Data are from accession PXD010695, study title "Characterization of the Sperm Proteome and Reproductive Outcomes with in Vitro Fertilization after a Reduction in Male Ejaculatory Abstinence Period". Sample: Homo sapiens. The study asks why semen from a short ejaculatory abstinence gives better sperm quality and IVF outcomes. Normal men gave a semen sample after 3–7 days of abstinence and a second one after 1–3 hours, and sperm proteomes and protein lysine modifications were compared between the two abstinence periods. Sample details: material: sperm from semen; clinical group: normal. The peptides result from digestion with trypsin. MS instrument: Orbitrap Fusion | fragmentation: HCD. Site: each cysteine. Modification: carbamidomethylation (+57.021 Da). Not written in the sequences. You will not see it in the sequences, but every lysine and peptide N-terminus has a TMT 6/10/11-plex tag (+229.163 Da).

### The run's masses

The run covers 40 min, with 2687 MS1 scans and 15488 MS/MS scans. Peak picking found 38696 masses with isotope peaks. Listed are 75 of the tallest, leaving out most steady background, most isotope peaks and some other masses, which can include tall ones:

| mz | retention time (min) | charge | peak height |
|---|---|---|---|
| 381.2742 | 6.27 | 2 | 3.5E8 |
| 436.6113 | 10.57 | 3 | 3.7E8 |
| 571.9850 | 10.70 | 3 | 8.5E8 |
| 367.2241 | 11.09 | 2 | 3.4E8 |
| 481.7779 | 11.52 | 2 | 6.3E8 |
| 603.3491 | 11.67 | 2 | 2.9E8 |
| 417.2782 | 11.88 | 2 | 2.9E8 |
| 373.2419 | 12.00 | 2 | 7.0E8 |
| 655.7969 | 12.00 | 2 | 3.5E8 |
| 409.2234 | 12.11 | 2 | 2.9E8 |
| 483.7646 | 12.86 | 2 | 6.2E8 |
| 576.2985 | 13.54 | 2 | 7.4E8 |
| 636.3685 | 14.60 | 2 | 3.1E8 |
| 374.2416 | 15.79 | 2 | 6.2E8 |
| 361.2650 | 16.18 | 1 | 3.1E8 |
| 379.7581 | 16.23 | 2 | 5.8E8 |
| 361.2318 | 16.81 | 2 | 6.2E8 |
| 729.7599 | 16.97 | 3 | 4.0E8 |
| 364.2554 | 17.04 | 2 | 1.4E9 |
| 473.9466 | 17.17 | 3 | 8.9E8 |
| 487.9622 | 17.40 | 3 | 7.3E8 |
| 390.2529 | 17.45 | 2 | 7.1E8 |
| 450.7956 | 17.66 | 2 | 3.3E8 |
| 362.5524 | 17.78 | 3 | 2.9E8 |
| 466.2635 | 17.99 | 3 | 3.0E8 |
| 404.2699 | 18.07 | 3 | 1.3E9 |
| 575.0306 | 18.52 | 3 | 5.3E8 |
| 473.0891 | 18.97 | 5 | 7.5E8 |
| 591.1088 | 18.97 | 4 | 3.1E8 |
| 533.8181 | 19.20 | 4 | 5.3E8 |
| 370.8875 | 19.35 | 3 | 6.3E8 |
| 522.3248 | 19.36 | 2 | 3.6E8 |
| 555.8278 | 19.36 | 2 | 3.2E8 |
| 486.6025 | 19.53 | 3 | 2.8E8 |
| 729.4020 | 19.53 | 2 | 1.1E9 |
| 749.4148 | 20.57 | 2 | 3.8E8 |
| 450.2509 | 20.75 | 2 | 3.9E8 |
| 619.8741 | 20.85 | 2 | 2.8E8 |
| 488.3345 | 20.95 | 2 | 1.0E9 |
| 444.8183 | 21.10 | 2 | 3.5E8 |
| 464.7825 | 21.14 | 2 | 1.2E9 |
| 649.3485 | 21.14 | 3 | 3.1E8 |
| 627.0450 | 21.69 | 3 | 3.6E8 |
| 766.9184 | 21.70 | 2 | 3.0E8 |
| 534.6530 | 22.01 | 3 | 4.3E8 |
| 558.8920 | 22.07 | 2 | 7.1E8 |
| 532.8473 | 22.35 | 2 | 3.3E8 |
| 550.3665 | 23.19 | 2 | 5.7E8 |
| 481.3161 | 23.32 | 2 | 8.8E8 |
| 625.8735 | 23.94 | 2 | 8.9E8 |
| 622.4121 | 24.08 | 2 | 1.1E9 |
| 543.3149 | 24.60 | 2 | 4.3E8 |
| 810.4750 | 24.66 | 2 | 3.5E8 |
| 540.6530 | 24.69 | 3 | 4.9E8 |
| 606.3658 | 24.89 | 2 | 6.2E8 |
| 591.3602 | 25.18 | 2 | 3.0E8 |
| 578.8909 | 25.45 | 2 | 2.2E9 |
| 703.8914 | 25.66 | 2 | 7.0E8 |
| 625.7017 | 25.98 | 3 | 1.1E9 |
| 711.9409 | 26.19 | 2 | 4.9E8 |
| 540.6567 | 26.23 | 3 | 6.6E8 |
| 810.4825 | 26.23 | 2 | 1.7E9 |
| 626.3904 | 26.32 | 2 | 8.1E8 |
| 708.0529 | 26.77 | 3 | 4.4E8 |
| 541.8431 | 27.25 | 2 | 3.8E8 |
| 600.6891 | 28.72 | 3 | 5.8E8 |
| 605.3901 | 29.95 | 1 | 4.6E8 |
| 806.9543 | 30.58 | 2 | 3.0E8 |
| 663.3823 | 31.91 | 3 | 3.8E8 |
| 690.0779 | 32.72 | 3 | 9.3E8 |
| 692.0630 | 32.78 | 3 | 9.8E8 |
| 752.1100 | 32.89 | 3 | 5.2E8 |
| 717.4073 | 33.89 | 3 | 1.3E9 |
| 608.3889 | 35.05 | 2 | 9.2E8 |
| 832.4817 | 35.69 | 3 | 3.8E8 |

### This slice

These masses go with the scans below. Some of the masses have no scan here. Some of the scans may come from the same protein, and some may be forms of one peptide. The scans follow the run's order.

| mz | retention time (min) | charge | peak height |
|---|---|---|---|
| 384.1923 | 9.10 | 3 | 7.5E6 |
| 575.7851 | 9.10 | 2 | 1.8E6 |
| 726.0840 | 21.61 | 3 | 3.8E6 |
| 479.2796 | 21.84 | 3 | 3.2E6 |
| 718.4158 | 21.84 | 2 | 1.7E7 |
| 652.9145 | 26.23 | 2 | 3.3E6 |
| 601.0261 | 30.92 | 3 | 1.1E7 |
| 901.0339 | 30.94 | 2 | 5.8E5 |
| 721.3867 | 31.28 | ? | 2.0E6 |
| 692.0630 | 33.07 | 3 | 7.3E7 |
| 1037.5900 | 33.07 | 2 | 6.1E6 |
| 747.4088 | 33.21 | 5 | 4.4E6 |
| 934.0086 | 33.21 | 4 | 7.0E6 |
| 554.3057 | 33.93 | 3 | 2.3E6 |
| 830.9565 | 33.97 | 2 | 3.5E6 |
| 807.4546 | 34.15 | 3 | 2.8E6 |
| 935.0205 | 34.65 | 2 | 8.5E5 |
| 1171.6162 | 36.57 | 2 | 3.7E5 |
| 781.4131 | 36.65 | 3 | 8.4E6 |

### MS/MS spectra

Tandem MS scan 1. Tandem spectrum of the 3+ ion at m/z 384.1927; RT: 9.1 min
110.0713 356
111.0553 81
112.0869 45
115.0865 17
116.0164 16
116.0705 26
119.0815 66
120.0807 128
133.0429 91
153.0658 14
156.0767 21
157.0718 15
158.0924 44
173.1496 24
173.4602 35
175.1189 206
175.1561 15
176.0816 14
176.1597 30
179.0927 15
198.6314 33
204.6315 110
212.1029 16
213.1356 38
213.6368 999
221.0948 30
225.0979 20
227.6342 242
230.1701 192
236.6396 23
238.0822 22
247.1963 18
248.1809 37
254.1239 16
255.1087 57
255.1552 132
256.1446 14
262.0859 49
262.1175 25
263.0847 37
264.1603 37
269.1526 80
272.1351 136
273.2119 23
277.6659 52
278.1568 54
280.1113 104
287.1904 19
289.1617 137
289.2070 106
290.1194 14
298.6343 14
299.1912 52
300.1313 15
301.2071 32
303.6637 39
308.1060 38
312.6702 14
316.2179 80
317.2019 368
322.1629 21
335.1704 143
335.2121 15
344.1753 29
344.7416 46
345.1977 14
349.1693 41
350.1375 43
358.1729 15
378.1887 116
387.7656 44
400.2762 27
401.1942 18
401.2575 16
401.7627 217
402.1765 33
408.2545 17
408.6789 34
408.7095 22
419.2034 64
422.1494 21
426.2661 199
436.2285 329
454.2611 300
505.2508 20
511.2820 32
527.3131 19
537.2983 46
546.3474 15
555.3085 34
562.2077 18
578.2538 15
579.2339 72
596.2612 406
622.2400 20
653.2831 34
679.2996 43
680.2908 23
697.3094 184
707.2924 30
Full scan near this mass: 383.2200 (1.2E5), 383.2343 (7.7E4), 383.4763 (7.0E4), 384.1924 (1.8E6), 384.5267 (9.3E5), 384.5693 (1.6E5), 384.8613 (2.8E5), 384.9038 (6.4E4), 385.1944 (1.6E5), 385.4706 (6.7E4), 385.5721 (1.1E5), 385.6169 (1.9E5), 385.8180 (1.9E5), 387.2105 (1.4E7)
Identified fragments:
110.0713 imm H
112.0869 imm R-NH3
120.0807 imm F
133.0429 imm C(cam)
158.0924 y1-NH3+
175.1189 y1+
227.6342 b2++
230.1701 cleaved tag
262.0859 internal-TC
262.1175 internal-FN
269.1526 b3-H2O++
272.1351 y2-NH3+
278.1568 b3++
280.1113 internal-CF-CO
289.1617 y2+
289.2070 a1+
290.1194 y4-NH3++
298.6343 y4++
308.1060 internal-CF
317.2019 b1+
349.1693 b4-H2O++
358.1729 b4++
378.1887 precursor-H2O+++
408.6789 y6-H2O++
419.2034 y3-NH3+
422.1494 internal-CFN
426.2661 a2+
436.2285 y3+
454.2611 b2+
527.3131 a3+
537.2983 b3-H2O+
555.3085 b3+
578.2538 y4-H2O+
579.2339 y4-NH3+
596.2612 y4+
679.2996 y5-H2O+
697.3094 y5+
Candidate sequences:
1. SHTCFNR (prob. 99%)

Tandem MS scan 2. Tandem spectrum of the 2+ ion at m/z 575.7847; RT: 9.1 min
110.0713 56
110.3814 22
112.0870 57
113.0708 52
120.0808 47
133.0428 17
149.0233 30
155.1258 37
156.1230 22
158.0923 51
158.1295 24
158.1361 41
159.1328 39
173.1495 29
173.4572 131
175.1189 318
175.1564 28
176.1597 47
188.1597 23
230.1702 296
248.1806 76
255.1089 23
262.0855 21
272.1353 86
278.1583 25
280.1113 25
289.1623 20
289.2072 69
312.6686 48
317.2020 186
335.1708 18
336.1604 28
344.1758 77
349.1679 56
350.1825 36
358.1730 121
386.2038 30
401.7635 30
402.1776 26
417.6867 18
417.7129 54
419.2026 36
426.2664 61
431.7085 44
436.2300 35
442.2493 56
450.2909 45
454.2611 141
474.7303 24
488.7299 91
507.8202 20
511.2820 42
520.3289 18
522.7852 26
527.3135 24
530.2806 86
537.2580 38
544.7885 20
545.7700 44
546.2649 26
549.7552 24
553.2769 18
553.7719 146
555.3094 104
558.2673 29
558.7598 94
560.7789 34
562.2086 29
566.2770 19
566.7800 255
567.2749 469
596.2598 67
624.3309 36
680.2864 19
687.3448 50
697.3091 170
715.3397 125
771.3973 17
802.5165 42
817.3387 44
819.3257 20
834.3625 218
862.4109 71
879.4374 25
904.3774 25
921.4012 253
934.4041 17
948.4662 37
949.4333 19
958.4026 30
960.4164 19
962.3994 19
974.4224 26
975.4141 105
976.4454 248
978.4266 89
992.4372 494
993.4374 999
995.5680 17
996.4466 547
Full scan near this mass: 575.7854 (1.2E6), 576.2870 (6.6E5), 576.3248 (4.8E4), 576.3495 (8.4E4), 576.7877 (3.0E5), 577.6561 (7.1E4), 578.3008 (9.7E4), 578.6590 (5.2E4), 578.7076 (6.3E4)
The same neutral mass as scan 1, at another charge and at about the same time. The peaks in common include scan 1's b2+, b3+, b4++, y1+, y2+, y3+, y4+ and y5+.
Identified fragments:
110.0713 imm H
112.0870 imm R-NH3
120.0808 imm F
133.0428 imm C(cam)
158.0923 y1-NH3+
175.1189 y1+
230.1702 cleaved tag
272.1353 y2-NH3+
289.1623 y2+
289.2072 a1+
317.2020 b1+
349.1679 b4-H2O++
358.1730 b4++
417.6867 y6++
419.2026 y3-NH3+
426.2664 a2+
431.7085 b5++
436.2300 y3+
454.2611 b2+
488.7299 b6++
527.3135 a3+
555.3094 b3+
566.7800 precursor-H2O++
567.2749 precursor-NH3++
596.2598 y4+
680.2864 y5-NH3+
687.3448 a4+
697.3091 y5+
715.3397 b4+
817.3387 y6-NH3+
834.3625 y6+
862.4109 b5+
976.4454 b6+
Candidate sequences:
1. SHTCFNR (prob. 99%)

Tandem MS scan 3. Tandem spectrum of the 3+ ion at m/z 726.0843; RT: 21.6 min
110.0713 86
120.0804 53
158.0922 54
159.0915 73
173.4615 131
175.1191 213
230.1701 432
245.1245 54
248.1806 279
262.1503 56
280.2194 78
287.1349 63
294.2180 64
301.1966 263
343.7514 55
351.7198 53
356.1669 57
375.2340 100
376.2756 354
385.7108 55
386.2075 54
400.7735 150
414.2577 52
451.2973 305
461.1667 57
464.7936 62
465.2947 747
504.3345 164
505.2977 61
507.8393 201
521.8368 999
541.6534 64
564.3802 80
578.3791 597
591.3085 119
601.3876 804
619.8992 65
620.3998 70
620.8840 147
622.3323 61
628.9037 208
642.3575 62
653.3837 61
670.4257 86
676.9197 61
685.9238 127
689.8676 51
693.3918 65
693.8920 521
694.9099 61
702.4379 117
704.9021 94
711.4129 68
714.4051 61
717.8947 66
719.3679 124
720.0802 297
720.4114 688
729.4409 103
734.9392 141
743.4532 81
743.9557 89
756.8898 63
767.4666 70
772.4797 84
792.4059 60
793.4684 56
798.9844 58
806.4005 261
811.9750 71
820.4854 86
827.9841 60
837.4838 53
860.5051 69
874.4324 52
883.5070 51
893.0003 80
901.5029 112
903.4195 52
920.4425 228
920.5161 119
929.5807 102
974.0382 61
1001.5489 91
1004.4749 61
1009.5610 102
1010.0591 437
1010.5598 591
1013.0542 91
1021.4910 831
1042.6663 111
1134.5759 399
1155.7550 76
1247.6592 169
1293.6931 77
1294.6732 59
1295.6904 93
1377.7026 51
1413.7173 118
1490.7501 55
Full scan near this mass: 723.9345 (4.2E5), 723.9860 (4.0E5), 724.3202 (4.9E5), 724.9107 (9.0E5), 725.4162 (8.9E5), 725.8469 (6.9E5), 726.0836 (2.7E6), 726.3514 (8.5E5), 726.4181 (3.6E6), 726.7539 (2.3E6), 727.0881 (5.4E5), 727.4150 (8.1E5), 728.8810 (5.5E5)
Identified fragments:
158.0922 y1-NH3+
175.1191 y1+
230.1701 cleaved tag
245.1245 y2-NH3+
262.1503 y2+
294.2180 b1++
343.7514 b2++
375.2340 y3+
400.7735 b3++
465.2947 b4++
521.8368 b5++
578.3791 b6++
591.3085 y5+
619.8992 b7-H2O++
620.3998 b7-H2O++ isotope
628.9037 b7++
676.9197 b8-H2O++
685.9238 b8++
719.3679 y6+
720.0802 precursor-H2O+++
720.4114 precursor-NH3+++
729.4409 b9++
793.4684 b10++
806.4005 y7+
827.9841 b11-H2O++
893.0003 b12-NH3++
901.5029 b12++
903.4195 y8-NH3+
920.4425 y8+
929.5807 b4+
1021.4910 y9+
1042.6663 b5+
1134.5759 y10+
1155.7550 b6+
1247.6592 y11+
1490.7501 y13+
Candidate sequences:
1. KVNELITNSQSEISR (prob. 99%)

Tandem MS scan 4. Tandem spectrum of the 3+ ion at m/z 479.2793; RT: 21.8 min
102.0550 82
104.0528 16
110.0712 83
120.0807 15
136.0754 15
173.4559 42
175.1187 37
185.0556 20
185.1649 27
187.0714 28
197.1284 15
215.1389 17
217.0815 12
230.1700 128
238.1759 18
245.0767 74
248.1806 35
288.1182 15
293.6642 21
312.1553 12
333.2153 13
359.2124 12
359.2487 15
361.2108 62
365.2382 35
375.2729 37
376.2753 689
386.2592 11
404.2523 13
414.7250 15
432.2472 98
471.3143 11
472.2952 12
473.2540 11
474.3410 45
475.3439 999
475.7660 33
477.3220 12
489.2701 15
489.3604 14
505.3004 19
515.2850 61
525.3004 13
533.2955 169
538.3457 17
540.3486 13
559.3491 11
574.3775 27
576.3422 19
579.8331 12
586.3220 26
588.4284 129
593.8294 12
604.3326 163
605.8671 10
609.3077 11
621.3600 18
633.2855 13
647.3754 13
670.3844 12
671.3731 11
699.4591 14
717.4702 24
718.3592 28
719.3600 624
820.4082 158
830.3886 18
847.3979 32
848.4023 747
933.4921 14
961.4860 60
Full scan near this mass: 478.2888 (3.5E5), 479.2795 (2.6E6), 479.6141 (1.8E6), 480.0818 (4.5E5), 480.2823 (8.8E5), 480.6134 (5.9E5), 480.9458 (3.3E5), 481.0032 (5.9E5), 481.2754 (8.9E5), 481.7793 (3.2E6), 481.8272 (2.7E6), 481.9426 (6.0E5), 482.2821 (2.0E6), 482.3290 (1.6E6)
Identified fragments:
102.0550 imm E
104.0528 imm M
187.0714 internal-AD
217.0815 internal-DE-CO
230.1700 cleaved tag
238.1759 y2++
245.0767 internal-DE
288.1182 internal-TAD
333.2153 a1+
359.2124 y8+++
359.2487 y1-NH3+
361.2108 b1+
376.2753 y1+
404.2523 a2+
432.2472 b2+
475.3439 y2+
505.3004 a3+
515.2850 b3-H2O+
533.2955 b3+
576.3422 a4+
586.3220 b4-H2O+
588.4284 y3+
604.3326 b4+
699.4591 y4-H2O+
717.4702 y4+
719.3600 b5+
820.4082 a6+
830.3886 b6-H2O+
848.4023 b6+
933.4921 a7+
961.4860 b7+
Candidate sequences:
1. MATADEIVK (prob. 99%)

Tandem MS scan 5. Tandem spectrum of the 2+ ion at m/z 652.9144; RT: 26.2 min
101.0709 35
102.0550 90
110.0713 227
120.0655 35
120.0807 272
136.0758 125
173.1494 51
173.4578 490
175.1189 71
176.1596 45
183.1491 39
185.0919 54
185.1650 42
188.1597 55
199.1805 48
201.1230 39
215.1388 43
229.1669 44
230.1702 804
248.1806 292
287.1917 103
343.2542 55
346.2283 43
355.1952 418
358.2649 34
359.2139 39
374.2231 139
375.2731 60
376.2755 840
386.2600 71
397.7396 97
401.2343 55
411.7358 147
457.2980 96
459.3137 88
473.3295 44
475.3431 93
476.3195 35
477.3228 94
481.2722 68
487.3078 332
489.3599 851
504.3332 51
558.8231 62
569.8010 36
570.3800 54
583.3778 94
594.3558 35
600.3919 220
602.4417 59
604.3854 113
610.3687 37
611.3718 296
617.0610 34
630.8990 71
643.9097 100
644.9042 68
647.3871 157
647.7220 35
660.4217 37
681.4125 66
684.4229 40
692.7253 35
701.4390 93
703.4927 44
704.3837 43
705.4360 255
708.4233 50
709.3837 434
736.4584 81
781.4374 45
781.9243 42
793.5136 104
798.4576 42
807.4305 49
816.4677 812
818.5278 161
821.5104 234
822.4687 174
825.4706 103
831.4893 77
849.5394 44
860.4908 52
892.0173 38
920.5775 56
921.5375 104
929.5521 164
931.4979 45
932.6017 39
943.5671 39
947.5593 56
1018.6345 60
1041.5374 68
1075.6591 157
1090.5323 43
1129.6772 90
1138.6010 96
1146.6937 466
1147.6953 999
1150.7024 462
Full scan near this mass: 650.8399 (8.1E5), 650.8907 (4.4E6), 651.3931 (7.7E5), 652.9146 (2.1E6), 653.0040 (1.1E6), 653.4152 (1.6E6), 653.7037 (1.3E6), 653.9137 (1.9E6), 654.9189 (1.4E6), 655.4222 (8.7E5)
Identified fragments:
230.1702 cleaved tag
287.1917 b1+
346.2283 a2+
358.2649 y1-H2O+
374.2231 b2+
376.2755 y1+
457.2980 y6-H2O++
459.3137 a3+
487.3078 b3+
489.3599 y2+
600.3919 b4+
604.3854 y3+
643.9097 precursor-H2O++
701.4390 b5+
705.4360 y4+
798.4576 b6-H2O+
816.4677 b6+
929.5521 b7+
1018.6345 y7+
Candidate sequences:
1. GSLLTDIK (prob. 99%)
Probably co-isolated: NGPLPIPSEGSGFTK (3+), giving b2+ 401.2343, y2+ 477.3228, b4+ 611.3718, y4+ 681.4125, b5+ 708.4233, b6+ 821.5104, y6+ 825.4706, y8+ 1041.5374, y9+ 1138.6010

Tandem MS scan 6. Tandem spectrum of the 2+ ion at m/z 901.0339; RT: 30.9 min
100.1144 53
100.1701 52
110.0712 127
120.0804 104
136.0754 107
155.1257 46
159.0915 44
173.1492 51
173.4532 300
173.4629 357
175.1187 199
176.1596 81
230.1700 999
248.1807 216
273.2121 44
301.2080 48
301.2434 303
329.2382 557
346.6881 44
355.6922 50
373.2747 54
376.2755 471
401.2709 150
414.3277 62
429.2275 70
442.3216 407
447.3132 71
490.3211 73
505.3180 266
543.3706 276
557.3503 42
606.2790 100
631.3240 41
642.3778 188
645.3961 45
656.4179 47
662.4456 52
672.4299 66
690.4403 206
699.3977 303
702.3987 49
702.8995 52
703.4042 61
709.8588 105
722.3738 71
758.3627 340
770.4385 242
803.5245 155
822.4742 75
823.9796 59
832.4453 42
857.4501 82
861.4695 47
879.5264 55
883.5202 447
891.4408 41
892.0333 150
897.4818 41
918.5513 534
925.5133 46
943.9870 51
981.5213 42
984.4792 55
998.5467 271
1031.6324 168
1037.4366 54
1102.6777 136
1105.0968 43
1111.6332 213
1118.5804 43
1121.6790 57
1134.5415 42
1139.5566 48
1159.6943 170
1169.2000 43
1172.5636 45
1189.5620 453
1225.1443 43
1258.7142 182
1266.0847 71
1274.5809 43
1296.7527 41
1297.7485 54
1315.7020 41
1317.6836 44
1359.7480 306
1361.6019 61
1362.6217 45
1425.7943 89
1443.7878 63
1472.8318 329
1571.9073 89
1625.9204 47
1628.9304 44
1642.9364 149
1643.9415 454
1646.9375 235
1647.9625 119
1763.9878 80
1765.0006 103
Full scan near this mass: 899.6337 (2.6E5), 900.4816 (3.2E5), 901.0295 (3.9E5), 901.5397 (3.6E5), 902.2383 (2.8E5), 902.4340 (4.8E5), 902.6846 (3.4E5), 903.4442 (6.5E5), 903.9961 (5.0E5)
Identified fragments:
110.0712 imm H
120.0804 imm F
230.1700 cleaved tag
301.2434 a1+
329.2382 b1+
376.2755 y1+
414.3277 a2+
442.3216 b2+
505.3180 y2+
543.3706 b3+
642.3778 y3+
662.4456 a4+
672.4299 b4-H2O+
690.4403 b4+
699.3977 y4+
770.4385 y5+
803.5245 b5+
883.5202 y6+
892.0333 precursor-H2O++
918.5513 b6+
981.5213 y7-NH3+
998.5467 y7+
1031.6324 b7+
1102.6777 b8+
1111.6332 y8+
1159.6943 b9+
1296.7527 b10+
1297.7485 b10+ isotope
1359.7480 y10+
1425.7943 b11+
1472.8318 y11+
Candidate sequences:
1. VITFIDLAGHEK (prob. 99%)

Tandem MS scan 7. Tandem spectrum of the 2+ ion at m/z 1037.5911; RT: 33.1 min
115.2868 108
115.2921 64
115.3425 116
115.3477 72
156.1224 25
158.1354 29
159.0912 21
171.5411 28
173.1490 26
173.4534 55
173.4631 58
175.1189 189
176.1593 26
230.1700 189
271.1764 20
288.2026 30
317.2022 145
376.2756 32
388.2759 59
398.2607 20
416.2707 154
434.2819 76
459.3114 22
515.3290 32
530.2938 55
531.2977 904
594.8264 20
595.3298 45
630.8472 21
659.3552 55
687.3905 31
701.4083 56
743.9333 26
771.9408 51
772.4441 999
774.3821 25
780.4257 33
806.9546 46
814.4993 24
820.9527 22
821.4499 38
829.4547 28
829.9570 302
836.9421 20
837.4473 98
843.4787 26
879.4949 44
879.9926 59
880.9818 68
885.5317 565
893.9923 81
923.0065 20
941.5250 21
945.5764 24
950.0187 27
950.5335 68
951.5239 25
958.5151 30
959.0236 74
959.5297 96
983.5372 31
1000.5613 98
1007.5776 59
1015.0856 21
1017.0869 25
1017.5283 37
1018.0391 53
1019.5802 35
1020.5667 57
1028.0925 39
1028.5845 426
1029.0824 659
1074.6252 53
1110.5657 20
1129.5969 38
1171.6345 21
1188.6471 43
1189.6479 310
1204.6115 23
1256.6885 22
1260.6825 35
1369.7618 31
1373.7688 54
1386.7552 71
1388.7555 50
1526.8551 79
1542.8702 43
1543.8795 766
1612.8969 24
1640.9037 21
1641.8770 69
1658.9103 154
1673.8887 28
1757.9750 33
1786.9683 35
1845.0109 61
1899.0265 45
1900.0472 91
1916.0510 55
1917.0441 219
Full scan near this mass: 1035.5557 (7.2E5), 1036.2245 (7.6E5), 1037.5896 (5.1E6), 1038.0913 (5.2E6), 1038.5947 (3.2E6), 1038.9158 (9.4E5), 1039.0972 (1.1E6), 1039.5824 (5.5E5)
Identified fragments:
159.0912 imm W
175.1189 y1+
230.1700 cleaved tag
271.1764 y2-NH3+
288.2026 y2+
317.2022 b1+
388.2759 a2+
398.2607 b2-H2O+
416.2707 b2+
515.3290 y4+
659.3552 internal-GKED
701.4083 y5+
743.9333 y10++
772.4441 y11++
814.4993 y6+
820.9527 y12-NH3++
821.4499 y12-NH3++ isotope
885.5317 y7+
941.5250 b13-NH3++
983.5372 y8-NH3+
1000.5613 y8+
1028.0925 precursor-H2O++
1028.5845 precursor-NH3++
1029.0824 precursor-NH3++ isotope
1129.5969 y9+
1171.6345 b7-NH3+
1526.8551 y11-NH3+
1543.8795 y11+
1640.9037 y12-NH3+
Candidate sequences:
1. SVNGKEDAIWNLLR with an M+1 precursor (prob. 90%)

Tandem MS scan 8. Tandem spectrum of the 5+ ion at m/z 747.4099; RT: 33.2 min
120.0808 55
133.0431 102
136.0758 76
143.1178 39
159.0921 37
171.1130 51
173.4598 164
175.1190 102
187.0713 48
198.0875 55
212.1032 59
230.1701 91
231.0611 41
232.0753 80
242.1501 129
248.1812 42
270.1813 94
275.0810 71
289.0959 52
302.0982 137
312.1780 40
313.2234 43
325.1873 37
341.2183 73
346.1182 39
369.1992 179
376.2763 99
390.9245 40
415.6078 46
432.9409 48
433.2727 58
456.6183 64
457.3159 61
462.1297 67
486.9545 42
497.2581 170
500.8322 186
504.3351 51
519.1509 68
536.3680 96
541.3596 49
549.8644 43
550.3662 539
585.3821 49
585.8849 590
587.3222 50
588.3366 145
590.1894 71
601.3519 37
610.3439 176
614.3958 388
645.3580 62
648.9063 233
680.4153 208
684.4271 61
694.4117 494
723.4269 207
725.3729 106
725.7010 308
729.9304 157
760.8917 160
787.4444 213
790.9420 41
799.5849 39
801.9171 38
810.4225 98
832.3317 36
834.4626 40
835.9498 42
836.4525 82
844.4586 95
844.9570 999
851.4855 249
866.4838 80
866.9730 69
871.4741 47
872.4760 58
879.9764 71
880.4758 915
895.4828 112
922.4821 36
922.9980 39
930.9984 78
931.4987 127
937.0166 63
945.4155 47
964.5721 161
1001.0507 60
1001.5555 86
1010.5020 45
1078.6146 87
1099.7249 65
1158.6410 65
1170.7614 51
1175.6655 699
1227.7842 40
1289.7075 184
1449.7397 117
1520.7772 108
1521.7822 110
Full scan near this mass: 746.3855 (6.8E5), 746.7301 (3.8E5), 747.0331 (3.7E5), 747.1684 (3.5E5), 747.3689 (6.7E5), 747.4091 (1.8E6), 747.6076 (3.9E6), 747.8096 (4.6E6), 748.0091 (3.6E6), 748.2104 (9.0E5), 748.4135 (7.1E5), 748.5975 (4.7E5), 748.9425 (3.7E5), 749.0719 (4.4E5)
Identified fragments:
133.0431 imm C(cam)
143.1178 internal-VA-CO
171.1130 internal-VA
175.1190 y1+
187.0713 internal-AD
212.1032 internal-NP
230.1701 cleaved tag
231.0611 internal-DD
232.0753 internal-CA
242.1501 internal-LQ
270.1813 internal-GLV
275.0810 internal-CN
289.0959 internal-AGC
302.0982 internal-ADD
312.1780 y2+
325.1873 internal-PNL
341.2183 internal-AGLV
346.1182 internal-ACN
369.1992 y3+
457.3159 b4++
462.1297 internal-CADD
497.2581 y4+
500.8322 b5++
541.3596 b6-H2O++
550.3662 b6++
585.8849 b7++
588.3366 y10++
610.3439 y5+
614.3958 b8++
645.3580 y11++
694.4117 b9++
723.4269 y6+
725.3729 y12++
729.9304 b10++
760.8917 y13++
787.4444 b11++
799.5849 b3+
801.9171 y14-NH3++
810.4225 y14++
834.4626 y7-NH3+
835.9498 b12-H2O++
836.4525 b12-H2O++ isotope
844.9570 b12++
851.4855 y7+
866.9730 y15++
871.4741 b13-H2O++
880.4758 b13++
895.4828 y16++
922.4821 y17-NH3++
930.9984 y17++
931.4987 y17++ isotope
937.0166 b14++
964.5721 y8+
1001.0507 b16++
1001.5555 b16++ isotope
1078.6146 y9+
1099.7249 b6+
1158.6410 y10-NH3+
1170.7614 b7+
1175.6655 y10+
1227.7842 b8+
1289.7075 y11+
1449.7397 y12+
1520.7772 y13+
1521.7822 y13+ isotope
Candidate sequences:
1. KLVNSVAGCADDALAGLVACNPNLQLLQGHR (prob. 99%)

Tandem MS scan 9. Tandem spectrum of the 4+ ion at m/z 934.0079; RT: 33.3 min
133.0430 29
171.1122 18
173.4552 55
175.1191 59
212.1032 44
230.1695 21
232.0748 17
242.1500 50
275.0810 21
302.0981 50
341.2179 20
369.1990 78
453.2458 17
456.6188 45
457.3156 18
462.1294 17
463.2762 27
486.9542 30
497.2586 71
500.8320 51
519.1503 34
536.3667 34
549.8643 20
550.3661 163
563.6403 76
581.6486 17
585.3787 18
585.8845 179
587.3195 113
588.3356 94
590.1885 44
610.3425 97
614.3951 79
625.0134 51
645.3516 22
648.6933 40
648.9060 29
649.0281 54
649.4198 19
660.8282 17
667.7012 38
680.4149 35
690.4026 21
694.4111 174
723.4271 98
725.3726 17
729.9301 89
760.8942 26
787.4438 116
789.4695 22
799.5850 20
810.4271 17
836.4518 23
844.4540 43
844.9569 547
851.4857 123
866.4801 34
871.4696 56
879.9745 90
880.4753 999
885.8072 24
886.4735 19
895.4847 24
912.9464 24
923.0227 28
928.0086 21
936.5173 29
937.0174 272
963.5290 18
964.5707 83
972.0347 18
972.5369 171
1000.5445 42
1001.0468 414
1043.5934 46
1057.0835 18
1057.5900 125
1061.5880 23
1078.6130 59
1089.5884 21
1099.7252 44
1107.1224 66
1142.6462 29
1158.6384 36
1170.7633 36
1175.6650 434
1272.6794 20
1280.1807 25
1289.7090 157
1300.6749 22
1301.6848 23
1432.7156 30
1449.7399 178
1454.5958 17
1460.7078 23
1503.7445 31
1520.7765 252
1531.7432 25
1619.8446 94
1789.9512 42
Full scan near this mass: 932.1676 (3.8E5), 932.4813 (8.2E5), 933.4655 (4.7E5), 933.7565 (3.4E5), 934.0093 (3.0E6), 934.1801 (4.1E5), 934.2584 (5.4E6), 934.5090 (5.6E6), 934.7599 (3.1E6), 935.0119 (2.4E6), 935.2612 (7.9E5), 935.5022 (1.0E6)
Same neutral mass as scan 8, at another charge and at about the same time. The peaks in common include that scan's y11+, y11++, y12+, y12++, y13+, y13++, y14++ and y16++.
Identified fragments:
133.0430 imm C(cam)
171.1122 internal-VA
175.1191 y1+
212.1032 internal-NP
230.1695 cleaved tag
232.0748 internal-CA
242.1500 internal-LQ
275.0810 internal-CN
302.0981 internal-ADD
341.2179 internal-AGLV
369.1990 y3+
453.2458 internal-PNLQ
457.3156 b4++
462.1294 internal-CADD
497.2586 y4+
500.8320 b5++
550.3661 b6++
585.8845 b7++
588.3356 y10++
610.3425 y5+
614.3951 b8++
645.3516 y11++
694.4111 b9++
723.4271 y6+
725.3726 y12++
729.9301 b10++
760.8942 y13++
787.4438 b11++
799.5850 b3+
810.4271 y14++
844.9569 b12++
851.4857 y7+
871.4696 b13-H2O++
880.4753 b13++
895.4847 y16++
928.0086 b14-H2O++
937.0174 b14++
963.5290 b15-H2O++
964.5707 y8+
972.5369 b15++
1001.0468 b16++
1057.5900 b17++
1061.5880 y9-NH3+
1078.6130 y9+
1099.7252 b6+
1107.1224 b18++
1142.6462 b19++
1158.6384 y10-NH3+
1170.7633 b7+
1175.6650 y10+
1272.6794 y11-NH3+
1289.7090 y11+
1432.7156 y12-NH3+
1449.7399 y12+
1503.7445 y13-NH3+
1520.7765 y13+
1619.8446 y14+
1789.9512 y16+
Candidate sequences:
1. KLVNSVAGCADDALAGLVACNPNLQLLQGHR (prob. 99%)

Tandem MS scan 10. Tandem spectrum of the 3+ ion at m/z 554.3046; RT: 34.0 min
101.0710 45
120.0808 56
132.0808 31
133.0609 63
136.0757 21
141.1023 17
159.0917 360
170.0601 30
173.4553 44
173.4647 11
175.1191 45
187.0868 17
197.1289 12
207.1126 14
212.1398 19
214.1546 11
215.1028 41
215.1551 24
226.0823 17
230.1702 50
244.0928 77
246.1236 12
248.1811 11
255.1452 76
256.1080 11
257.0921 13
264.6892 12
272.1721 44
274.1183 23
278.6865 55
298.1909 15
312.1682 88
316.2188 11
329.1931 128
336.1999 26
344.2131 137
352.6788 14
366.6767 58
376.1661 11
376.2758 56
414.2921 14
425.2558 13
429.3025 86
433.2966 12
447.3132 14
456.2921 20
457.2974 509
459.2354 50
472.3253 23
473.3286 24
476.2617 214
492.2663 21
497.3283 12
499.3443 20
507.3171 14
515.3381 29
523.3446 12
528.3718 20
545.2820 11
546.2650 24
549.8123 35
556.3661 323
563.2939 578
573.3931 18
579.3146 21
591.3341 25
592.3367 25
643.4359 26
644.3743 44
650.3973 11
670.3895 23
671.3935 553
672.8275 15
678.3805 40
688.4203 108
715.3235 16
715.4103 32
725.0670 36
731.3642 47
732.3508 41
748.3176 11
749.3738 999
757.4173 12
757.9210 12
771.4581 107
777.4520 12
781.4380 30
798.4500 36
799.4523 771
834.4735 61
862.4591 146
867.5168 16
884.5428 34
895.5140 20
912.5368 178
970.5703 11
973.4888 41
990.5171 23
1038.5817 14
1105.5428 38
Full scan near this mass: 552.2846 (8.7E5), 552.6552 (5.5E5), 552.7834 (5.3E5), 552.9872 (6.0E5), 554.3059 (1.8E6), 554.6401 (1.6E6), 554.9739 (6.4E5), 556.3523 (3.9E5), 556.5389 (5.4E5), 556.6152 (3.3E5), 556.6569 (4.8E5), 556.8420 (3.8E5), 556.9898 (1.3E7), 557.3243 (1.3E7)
Identified fragments:
101.0710 imm Q
120.0808 imm F
159.0917 imm W
175.1191 y1+
215.1028 internal-VD
230.1702 cleaved tag
244.0928 internal-DQ
246.1236 internal-WS-CO
255.1452 y2-NH3+
256.1080 internal-WS-H2O
272.1721 y2+
274.1183 internal-WS
312.1682 y3-NH3+
316.2188 a1+
329.1931 y3+
344.2131 b1+
366.6767 y6-NH3++
429.3025 a2+
457.2974 b2+
459.2354 y4-NH3+
476.2617 y4+
528.3718 a3+
545.2820 y5-H2O+
546.2650 y5-NH3+
556.3661 b3+
563.2939 y5+
671.3935 b4+
731.3642 y6-H2O+
732.3508 y6-NH3+
749.3738 y6+
771.4581 a5+
781.4380 b5-H2O+
799.4523 b5+
862.4591 y7+
884.5428 a6+
895.5140 b6-NH3+
912.5368 b6+
973.4888 y8-NH3+
990.5171 y8+
1105.5428 y9+
Candidate sequences:
1. NIVDQIWSFGPR (prob. 99%)

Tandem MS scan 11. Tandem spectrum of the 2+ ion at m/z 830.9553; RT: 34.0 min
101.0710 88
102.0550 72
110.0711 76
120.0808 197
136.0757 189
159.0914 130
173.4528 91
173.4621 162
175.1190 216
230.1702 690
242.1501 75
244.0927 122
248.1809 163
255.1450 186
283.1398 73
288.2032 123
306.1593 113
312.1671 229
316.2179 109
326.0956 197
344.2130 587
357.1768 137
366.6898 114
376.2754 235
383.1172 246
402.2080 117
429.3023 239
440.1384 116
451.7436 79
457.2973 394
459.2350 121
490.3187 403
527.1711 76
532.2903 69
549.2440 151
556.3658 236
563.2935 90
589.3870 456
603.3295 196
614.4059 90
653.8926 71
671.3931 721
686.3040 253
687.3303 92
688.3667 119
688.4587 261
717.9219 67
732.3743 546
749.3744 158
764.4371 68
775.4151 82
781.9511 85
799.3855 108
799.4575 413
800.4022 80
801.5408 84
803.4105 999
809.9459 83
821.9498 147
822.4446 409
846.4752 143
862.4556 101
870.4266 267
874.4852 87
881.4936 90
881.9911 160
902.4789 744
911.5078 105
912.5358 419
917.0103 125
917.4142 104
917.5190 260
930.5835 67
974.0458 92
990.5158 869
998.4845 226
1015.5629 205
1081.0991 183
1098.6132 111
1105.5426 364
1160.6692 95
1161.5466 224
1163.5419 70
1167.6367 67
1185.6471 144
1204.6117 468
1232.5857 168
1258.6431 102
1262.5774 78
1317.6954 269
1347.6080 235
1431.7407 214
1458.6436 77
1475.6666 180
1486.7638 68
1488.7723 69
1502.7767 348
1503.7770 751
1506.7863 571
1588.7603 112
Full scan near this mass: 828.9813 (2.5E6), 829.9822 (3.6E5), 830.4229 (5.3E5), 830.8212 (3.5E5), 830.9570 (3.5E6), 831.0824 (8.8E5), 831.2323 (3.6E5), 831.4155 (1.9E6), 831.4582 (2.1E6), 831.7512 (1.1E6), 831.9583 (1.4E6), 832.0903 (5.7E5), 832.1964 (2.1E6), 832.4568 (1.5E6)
The same neutral mass as scan 10, at another charge and at about the same time. Recurring here: scan 10's b5+, b6+, y1+, y5+, y6+, y7+, y8+ and y9+.
Identified fragments:
101.0710 imm Q
120.0808 imm F
159.0914 imm W
175.1190 y1+
230.1702 cleaved tag
255.1450 y2-NH3+
312.1671 y3-NH3+
316.2179 a1+
344.2130 b1+
357.1768 internal-DQI
429.3023 a2+
457.2973 b2+
459.2350 y4-NH3+
556.3658 b3+
563.2935 y5+
671.3931 b4+
749.3744 y6+
799.4575 b5+
821.9498 precursor-H2O++
822.4446 precursor-NH3++
862.4556 y7+
912.5358 b6+
990.5158 y8+
1098.6132 b7+
1105.5426 y9+
1167.6367 b8-H2O+
1185.6471 b8+
1204.6117 y10+
1317.6954 y11+
Candidate sequences:
1. NIVDQIWSFGPR (prob. 99%)

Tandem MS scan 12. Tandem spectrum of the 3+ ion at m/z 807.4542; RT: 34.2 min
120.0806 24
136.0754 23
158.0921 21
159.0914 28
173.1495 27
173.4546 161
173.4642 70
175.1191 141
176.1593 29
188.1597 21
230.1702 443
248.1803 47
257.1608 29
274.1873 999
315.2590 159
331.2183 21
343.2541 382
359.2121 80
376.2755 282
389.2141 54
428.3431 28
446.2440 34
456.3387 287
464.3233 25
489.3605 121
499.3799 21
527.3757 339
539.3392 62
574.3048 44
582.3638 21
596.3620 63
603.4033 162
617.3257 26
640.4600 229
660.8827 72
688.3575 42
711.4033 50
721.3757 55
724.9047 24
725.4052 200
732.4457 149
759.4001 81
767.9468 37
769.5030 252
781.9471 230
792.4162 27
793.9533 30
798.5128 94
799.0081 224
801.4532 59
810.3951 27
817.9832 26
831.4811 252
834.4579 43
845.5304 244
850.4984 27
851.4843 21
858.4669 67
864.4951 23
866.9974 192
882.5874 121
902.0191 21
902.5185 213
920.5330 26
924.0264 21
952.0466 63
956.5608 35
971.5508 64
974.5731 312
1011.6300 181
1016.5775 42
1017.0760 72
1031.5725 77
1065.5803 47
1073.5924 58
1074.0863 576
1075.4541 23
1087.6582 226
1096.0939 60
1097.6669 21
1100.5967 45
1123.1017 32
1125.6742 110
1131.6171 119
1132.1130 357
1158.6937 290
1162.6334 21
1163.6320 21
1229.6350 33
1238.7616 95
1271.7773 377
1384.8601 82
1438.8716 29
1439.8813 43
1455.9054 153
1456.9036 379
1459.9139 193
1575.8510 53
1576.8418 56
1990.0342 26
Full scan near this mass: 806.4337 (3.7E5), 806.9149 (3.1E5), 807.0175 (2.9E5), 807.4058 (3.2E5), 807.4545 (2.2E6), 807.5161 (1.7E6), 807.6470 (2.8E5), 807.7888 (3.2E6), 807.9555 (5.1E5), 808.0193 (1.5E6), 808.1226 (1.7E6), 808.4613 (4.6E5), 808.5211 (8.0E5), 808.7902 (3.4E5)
Identified fragments:
120.0806 imm F
158.0921 y1-NH3+
175.1191 y1+
230.1702 cleaved tag
257.1608 y2-NH3+
274.1873 y2+
331.2183 a1+
359.2121 b1+
389.2141 y3+
446.2440 b2+
574.3048 b3+
596.3620 b6++
617.3257 y5+
660.8827 b7++
688.3575 y6+
721.3757 b4+
725.4052 b8++
759.4001 y7+
781.9471 b9++
793.9533 y12++
801.4532 precursor-H2O+++
831.4811 b10++
834.4579 b5+
850.4984 y13++
858.4669 y8+
866.9974 b11++
902.5185 b12++
924.0264 y14++
952.0466 b13++
971.5508 y9+
1016.5775 b14++
1017.0760 b14++ isotope
1031.5725 y16++
1065.5803 b15-NH3++
1074.0863 b15++
1100.5967 y10+
1229.6350 y11+
Candidate sequences:
1. ESQFLKEELVAAVEDVR (prob. 99%)
Probably co-isolated: ILAIELENLK (2+), giving y1+ 376.2755, b2+ 456.3387, y2+ 489.3605, b3+ 527.3757, y3+ 603.4033, b4+ 640.4600, y4+ 732.4457, b5+ 769.5030, y5+ 845.5304, b6+ 882.5874, y6+ 974.5731, b7+ 1011.6300, y7+ 1087.6582, b8+ 1125.6742, y8+ 1158.6937, b9+ 1238.7616, y9+ 1271.7773

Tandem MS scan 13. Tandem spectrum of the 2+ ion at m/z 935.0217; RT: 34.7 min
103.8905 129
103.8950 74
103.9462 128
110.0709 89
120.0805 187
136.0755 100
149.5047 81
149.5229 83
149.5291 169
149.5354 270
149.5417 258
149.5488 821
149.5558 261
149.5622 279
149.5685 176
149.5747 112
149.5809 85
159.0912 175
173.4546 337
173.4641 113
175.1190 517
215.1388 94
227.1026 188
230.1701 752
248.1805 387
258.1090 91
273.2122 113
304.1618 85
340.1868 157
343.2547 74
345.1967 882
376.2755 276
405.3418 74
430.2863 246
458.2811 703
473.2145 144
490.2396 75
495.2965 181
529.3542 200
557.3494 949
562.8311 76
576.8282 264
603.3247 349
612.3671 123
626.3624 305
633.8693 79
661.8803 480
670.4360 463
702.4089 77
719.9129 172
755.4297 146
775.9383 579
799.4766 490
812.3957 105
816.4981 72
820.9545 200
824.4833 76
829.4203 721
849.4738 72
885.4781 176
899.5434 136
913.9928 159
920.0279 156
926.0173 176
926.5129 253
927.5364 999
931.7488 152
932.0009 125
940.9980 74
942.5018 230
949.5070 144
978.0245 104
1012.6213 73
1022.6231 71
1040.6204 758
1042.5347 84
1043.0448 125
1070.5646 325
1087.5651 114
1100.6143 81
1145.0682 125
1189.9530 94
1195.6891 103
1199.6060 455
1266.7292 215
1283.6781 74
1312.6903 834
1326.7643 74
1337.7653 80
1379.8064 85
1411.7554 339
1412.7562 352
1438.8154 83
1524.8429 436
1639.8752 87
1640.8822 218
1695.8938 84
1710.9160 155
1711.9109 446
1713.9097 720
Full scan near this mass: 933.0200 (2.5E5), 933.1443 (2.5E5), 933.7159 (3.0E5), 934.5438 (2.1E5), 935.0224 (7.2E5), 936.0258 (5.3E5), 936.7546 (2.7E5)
Identified fragments:
159.0912 imm W
175.1190 y1+
227.1026 internal-PE
230.1701 cleaved tag
258.1090 internal-EQ
304.1618 y2+
340.1868 internal-IPE
345.1967 b1+
430.2863 a2+
458.2811 b2+
473.2145 y3-NH3+
490.2396 y3+
529.3542 a3+
557.3494 b3+
603.3247 y4+
670.4360 b4+
799.4766 b5+
812.3957 y6-NH3+
829.4203 y6+
899.5434 a6+
926.0173 precursor-H2O++
926.5129 precursor-NH3++
927.5364 b6+
942.5018 y7+
1012.6213 a7+
1040.6204 b7+
1070.5646 y8+
1199.6060 y9+
1312.6903 y10+
1379.8064 b10+
1411.7554 y11+
1412.7562 y11+ isotope
1524.8429 y12+
Candidate sequences:
1. DLVLEQIPEIWER (prob. 99%)

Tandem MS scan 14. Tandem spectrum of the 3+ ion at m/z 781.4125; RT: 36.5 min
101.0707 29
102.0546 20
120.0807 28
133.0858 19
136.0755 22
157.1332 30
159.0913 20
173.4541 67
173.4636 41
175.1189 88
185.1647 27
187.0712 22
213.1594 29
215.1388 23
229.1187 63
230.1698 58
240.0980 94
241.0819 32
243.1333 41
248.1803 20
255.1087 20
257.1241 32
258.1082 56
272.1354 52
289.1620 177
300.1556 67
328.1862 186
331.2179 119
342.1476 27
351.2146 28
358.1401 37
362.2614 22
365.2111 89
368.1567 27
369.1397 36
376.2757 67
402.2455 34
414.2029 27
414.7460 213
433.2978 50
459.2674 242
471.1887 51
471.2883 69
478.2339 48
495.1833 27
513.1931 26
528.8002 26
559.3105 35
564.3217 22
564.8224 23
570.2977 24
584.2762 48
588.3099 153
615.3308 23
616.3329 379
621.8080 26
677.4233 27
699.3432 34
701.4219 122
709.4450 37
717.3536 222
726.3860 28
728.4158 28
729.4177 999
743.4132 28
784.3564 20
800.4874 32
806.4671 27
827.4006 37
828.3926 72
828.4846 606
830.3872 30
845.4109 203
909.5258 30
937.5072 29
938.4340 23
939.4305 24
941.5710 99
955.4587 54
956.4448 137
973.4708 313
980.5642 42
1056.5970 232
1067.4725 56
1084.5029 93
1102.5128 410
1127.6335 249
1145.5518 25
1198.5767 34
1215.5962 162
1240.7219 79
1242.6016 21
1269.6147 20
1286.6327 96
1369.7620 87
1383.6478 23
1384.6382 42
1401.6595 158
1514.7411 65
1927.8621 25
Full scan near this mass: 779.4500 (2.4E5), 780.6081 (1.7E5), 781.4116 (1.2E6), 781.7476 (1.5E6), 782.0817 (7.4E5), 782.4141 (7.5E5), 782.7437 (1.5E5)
Identified fragments:
101.0707 imm Q
102.0546 imm E
175.1189 y1+
185.1647 internal-IV-CO
187.0712 internal-DA
213.1594 internal-IV
215.1388 internal-LE-CO
229.1187 internal-LD
230.1698 cleaved tag
240.0980 internal-EQ-H2O
243.1333 internal-LE
257.1241 internal-QQ
258.1082 internal-EQ
272.1354 y2-NH3+
289.1620 y2+
300.1556 internal-LDA
328.1862 internal-VLD
331.2179 b1+
402.2455 y3+
414.2029 y7-H2O++
459.2674 y4+
478.2339 y8-H2O++
559.3105 b3+
570.2977 y5-H2O+
588.3099 y5+
616.3329 b4+
699.3432 y6-H2O+
701.4219 a5+
717.3536 y6+
729.4177 b5+
800.4874 a6+
827.4006 y7-H2O+
828.3926 y7-NH3+
828.4846 b6+
845.4109 y7+
941.5710 b7+
955.4587 y8-H2O+
956.4448 y8-NH3+
973.4708 y8+
1056.5970 b8+
1084.5029 y9-H2O+
1102.5128 y9+
1127.6335 b9+
1198.5767 y10-NH3+
1215.5962 y10+
1240.7219 b10+
1269.6147 y11-NH3+
1286.6327 y11+
1369.7620 b11+
1383.6478 y12-H2O+
1384.6382 y12-NH3+
1401.6595 y12+
1514.7411 y13+
Candidate sequences:
1. TPMGIVLDALEQQEEGINR (prob. 99%)

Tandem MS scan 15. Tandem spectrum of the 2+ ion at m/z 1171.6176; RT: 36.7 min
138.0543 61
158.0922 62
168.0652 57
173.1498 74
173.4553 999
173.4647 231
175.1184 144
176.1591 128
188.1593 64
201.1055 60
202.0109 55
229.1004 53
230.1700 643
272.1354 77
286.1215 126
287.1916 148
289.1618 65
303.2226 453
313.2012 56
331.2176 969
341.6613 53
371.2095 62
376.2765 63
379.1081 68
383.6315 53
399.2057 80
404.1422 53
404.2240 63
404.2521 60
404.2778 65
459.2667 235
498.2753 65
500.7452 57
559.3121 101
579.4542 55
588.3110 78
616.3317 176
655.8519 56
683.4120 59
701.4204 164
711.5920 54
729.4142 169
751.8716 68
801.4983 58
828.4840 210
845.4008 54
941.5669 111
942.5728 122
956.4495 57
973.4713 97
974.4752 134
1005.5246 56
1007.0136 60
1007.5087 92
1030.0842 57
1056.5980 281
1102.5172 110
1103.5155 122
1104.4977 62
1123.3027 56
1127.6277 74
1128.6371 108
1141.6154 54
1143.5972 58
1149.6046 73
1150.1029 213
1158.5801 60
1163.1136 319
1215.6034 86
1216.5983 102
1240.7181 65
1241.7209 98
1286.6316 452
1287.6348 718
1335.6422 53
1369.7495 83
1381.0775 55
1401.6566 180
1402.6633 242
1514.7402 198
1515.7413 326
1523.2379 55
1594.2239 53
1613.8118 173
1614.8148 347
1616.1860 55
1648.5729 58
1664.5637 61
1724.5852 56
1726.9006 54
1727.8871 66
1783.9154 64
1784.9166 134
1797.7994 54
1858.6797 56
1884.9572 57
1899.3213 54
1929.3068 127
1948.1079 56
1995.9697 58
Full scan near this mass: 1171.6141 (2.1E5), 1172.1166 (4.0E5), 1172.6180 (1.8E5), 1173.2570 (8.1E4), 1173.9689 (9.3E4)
The same neutral mass as scan 14, at another charge and at about the same time. Recurring here: that scan's y5+, y7+, y8+, y9+, y10+, y11+, y12+ and y13+.
Identified fragments:
158.0922 y1-NH3+
175.1184 y1+
230.1700 cleaved tag
272.1354 y2-NH3+
286.1215 internal-PMG
289.1618 y2+
303.2226 a1+
331.2176 b1+
399.2057 internal-PMGI
459.2667 y4+
498.2753 internal-PMGIV
559.3121 b3+
588.3110 y5+
616.3317 b4+
701.4204 a5+
729.4142 b5+
828.4840 b6+
845.4008 y7+
941.5669 b7+
942.5728 b7+ isotope
956.4495 y8-NH3+
973.4713 y8+
1056.5980 b8+
1102.5172 y9+
1103.5155 y9+ isotope
1127.6277 b9+
1163.1136 precursor-NH3++
1215.6034 y10+
1216.5983 y10+ isotope
1240.7181 b10+
1241.7209 b10+ isotope
1286.6316 y11+
1369.7495 b11+
1401.6566 y12+
1402.6633 y12+ isotope
1514.7402 y13+
1515.7413 y13+ isotope
1613.8118 y14+
1726.9006 y15+
1783.9154 y16+
1784.9166 y16+ isotope
Candidate sequences:
1. TPMGIVLDALEQQEEGINR (prob. 99%)

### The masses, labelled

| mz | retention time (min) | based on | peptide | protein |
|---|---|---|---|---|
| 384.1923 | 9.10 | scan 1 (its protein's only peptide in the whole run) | SHTCFNR | ITCH (or a close relative) (rests on one peptide) |
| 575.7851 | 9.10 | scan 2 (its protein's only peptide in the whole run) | SHTCFNR | ITCH (or a close relative) (rests on one peptide) |
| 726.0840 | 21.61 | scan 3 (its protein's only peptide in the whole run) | KVNELITNSQSEISR | CCDC40 (rests on one peptide) |
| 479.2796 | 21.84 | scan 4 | MATADEIVK | TKFC |
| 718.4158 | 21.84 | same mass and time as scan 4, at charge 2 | MATADEIVK | TKFC |
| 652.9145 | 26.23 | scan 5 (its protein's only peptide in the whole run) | GSLLTDIK | SHROOM3 (rests on one peptide) |
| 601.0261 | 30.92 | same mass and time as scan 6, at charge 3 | VITFIDLAGHEK | GTPBP1 |
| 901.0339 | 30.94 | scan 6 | VITFIDLAGHEK | GTPBP1 |
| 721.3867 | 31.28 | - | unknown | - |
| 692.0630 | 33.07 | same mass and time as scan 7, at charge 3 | SVNGKEDAIWNLLR with an M+1 precursor | LTF |
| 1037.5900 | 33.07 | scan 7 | SVNGKEDAIWNLLR with an M+1 precursor | LTF |
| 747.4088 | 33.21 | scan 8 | KLVNSVAGCADDALAGLVACNPNLQLLQGHR | TKFC |
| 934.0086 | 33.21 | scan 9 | KLVNSVAGCADDALAGLVACNPNLQLLQGHR | TKFC |
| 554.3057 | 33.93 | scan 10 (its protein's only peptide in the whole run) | NIVDQIWSFGPR | EFL1 (rests on one peptide) |
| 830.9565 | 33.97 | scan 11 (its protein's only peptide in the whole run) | NIVDQIWSFGPR | EFL1 (rests on one peptide) |
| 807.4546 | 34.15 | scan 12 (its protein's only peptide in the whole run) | ESQFLKEELVAAVEDVR | CTNNA1 (rests on one peptide) |
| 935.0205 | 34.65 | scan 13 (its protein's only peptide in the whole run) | DLVLEQIPEIWER | ZMYND10 (rests on one peptide) |
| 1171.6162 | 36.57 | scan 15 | TPMGIVLDALEQQEEGINR | ARL6IP5 |
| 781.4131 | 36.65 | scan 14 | TPMGIVLDALEQQEEGINR | ARL6IP5 |

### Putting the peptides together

- Scans 4, 8 and 9: 2 peptides of Triokinase/FMN cyclase (TKFC, Q3LXA3). These scans cover residues 5-35 and 231-239 of its 575 residues.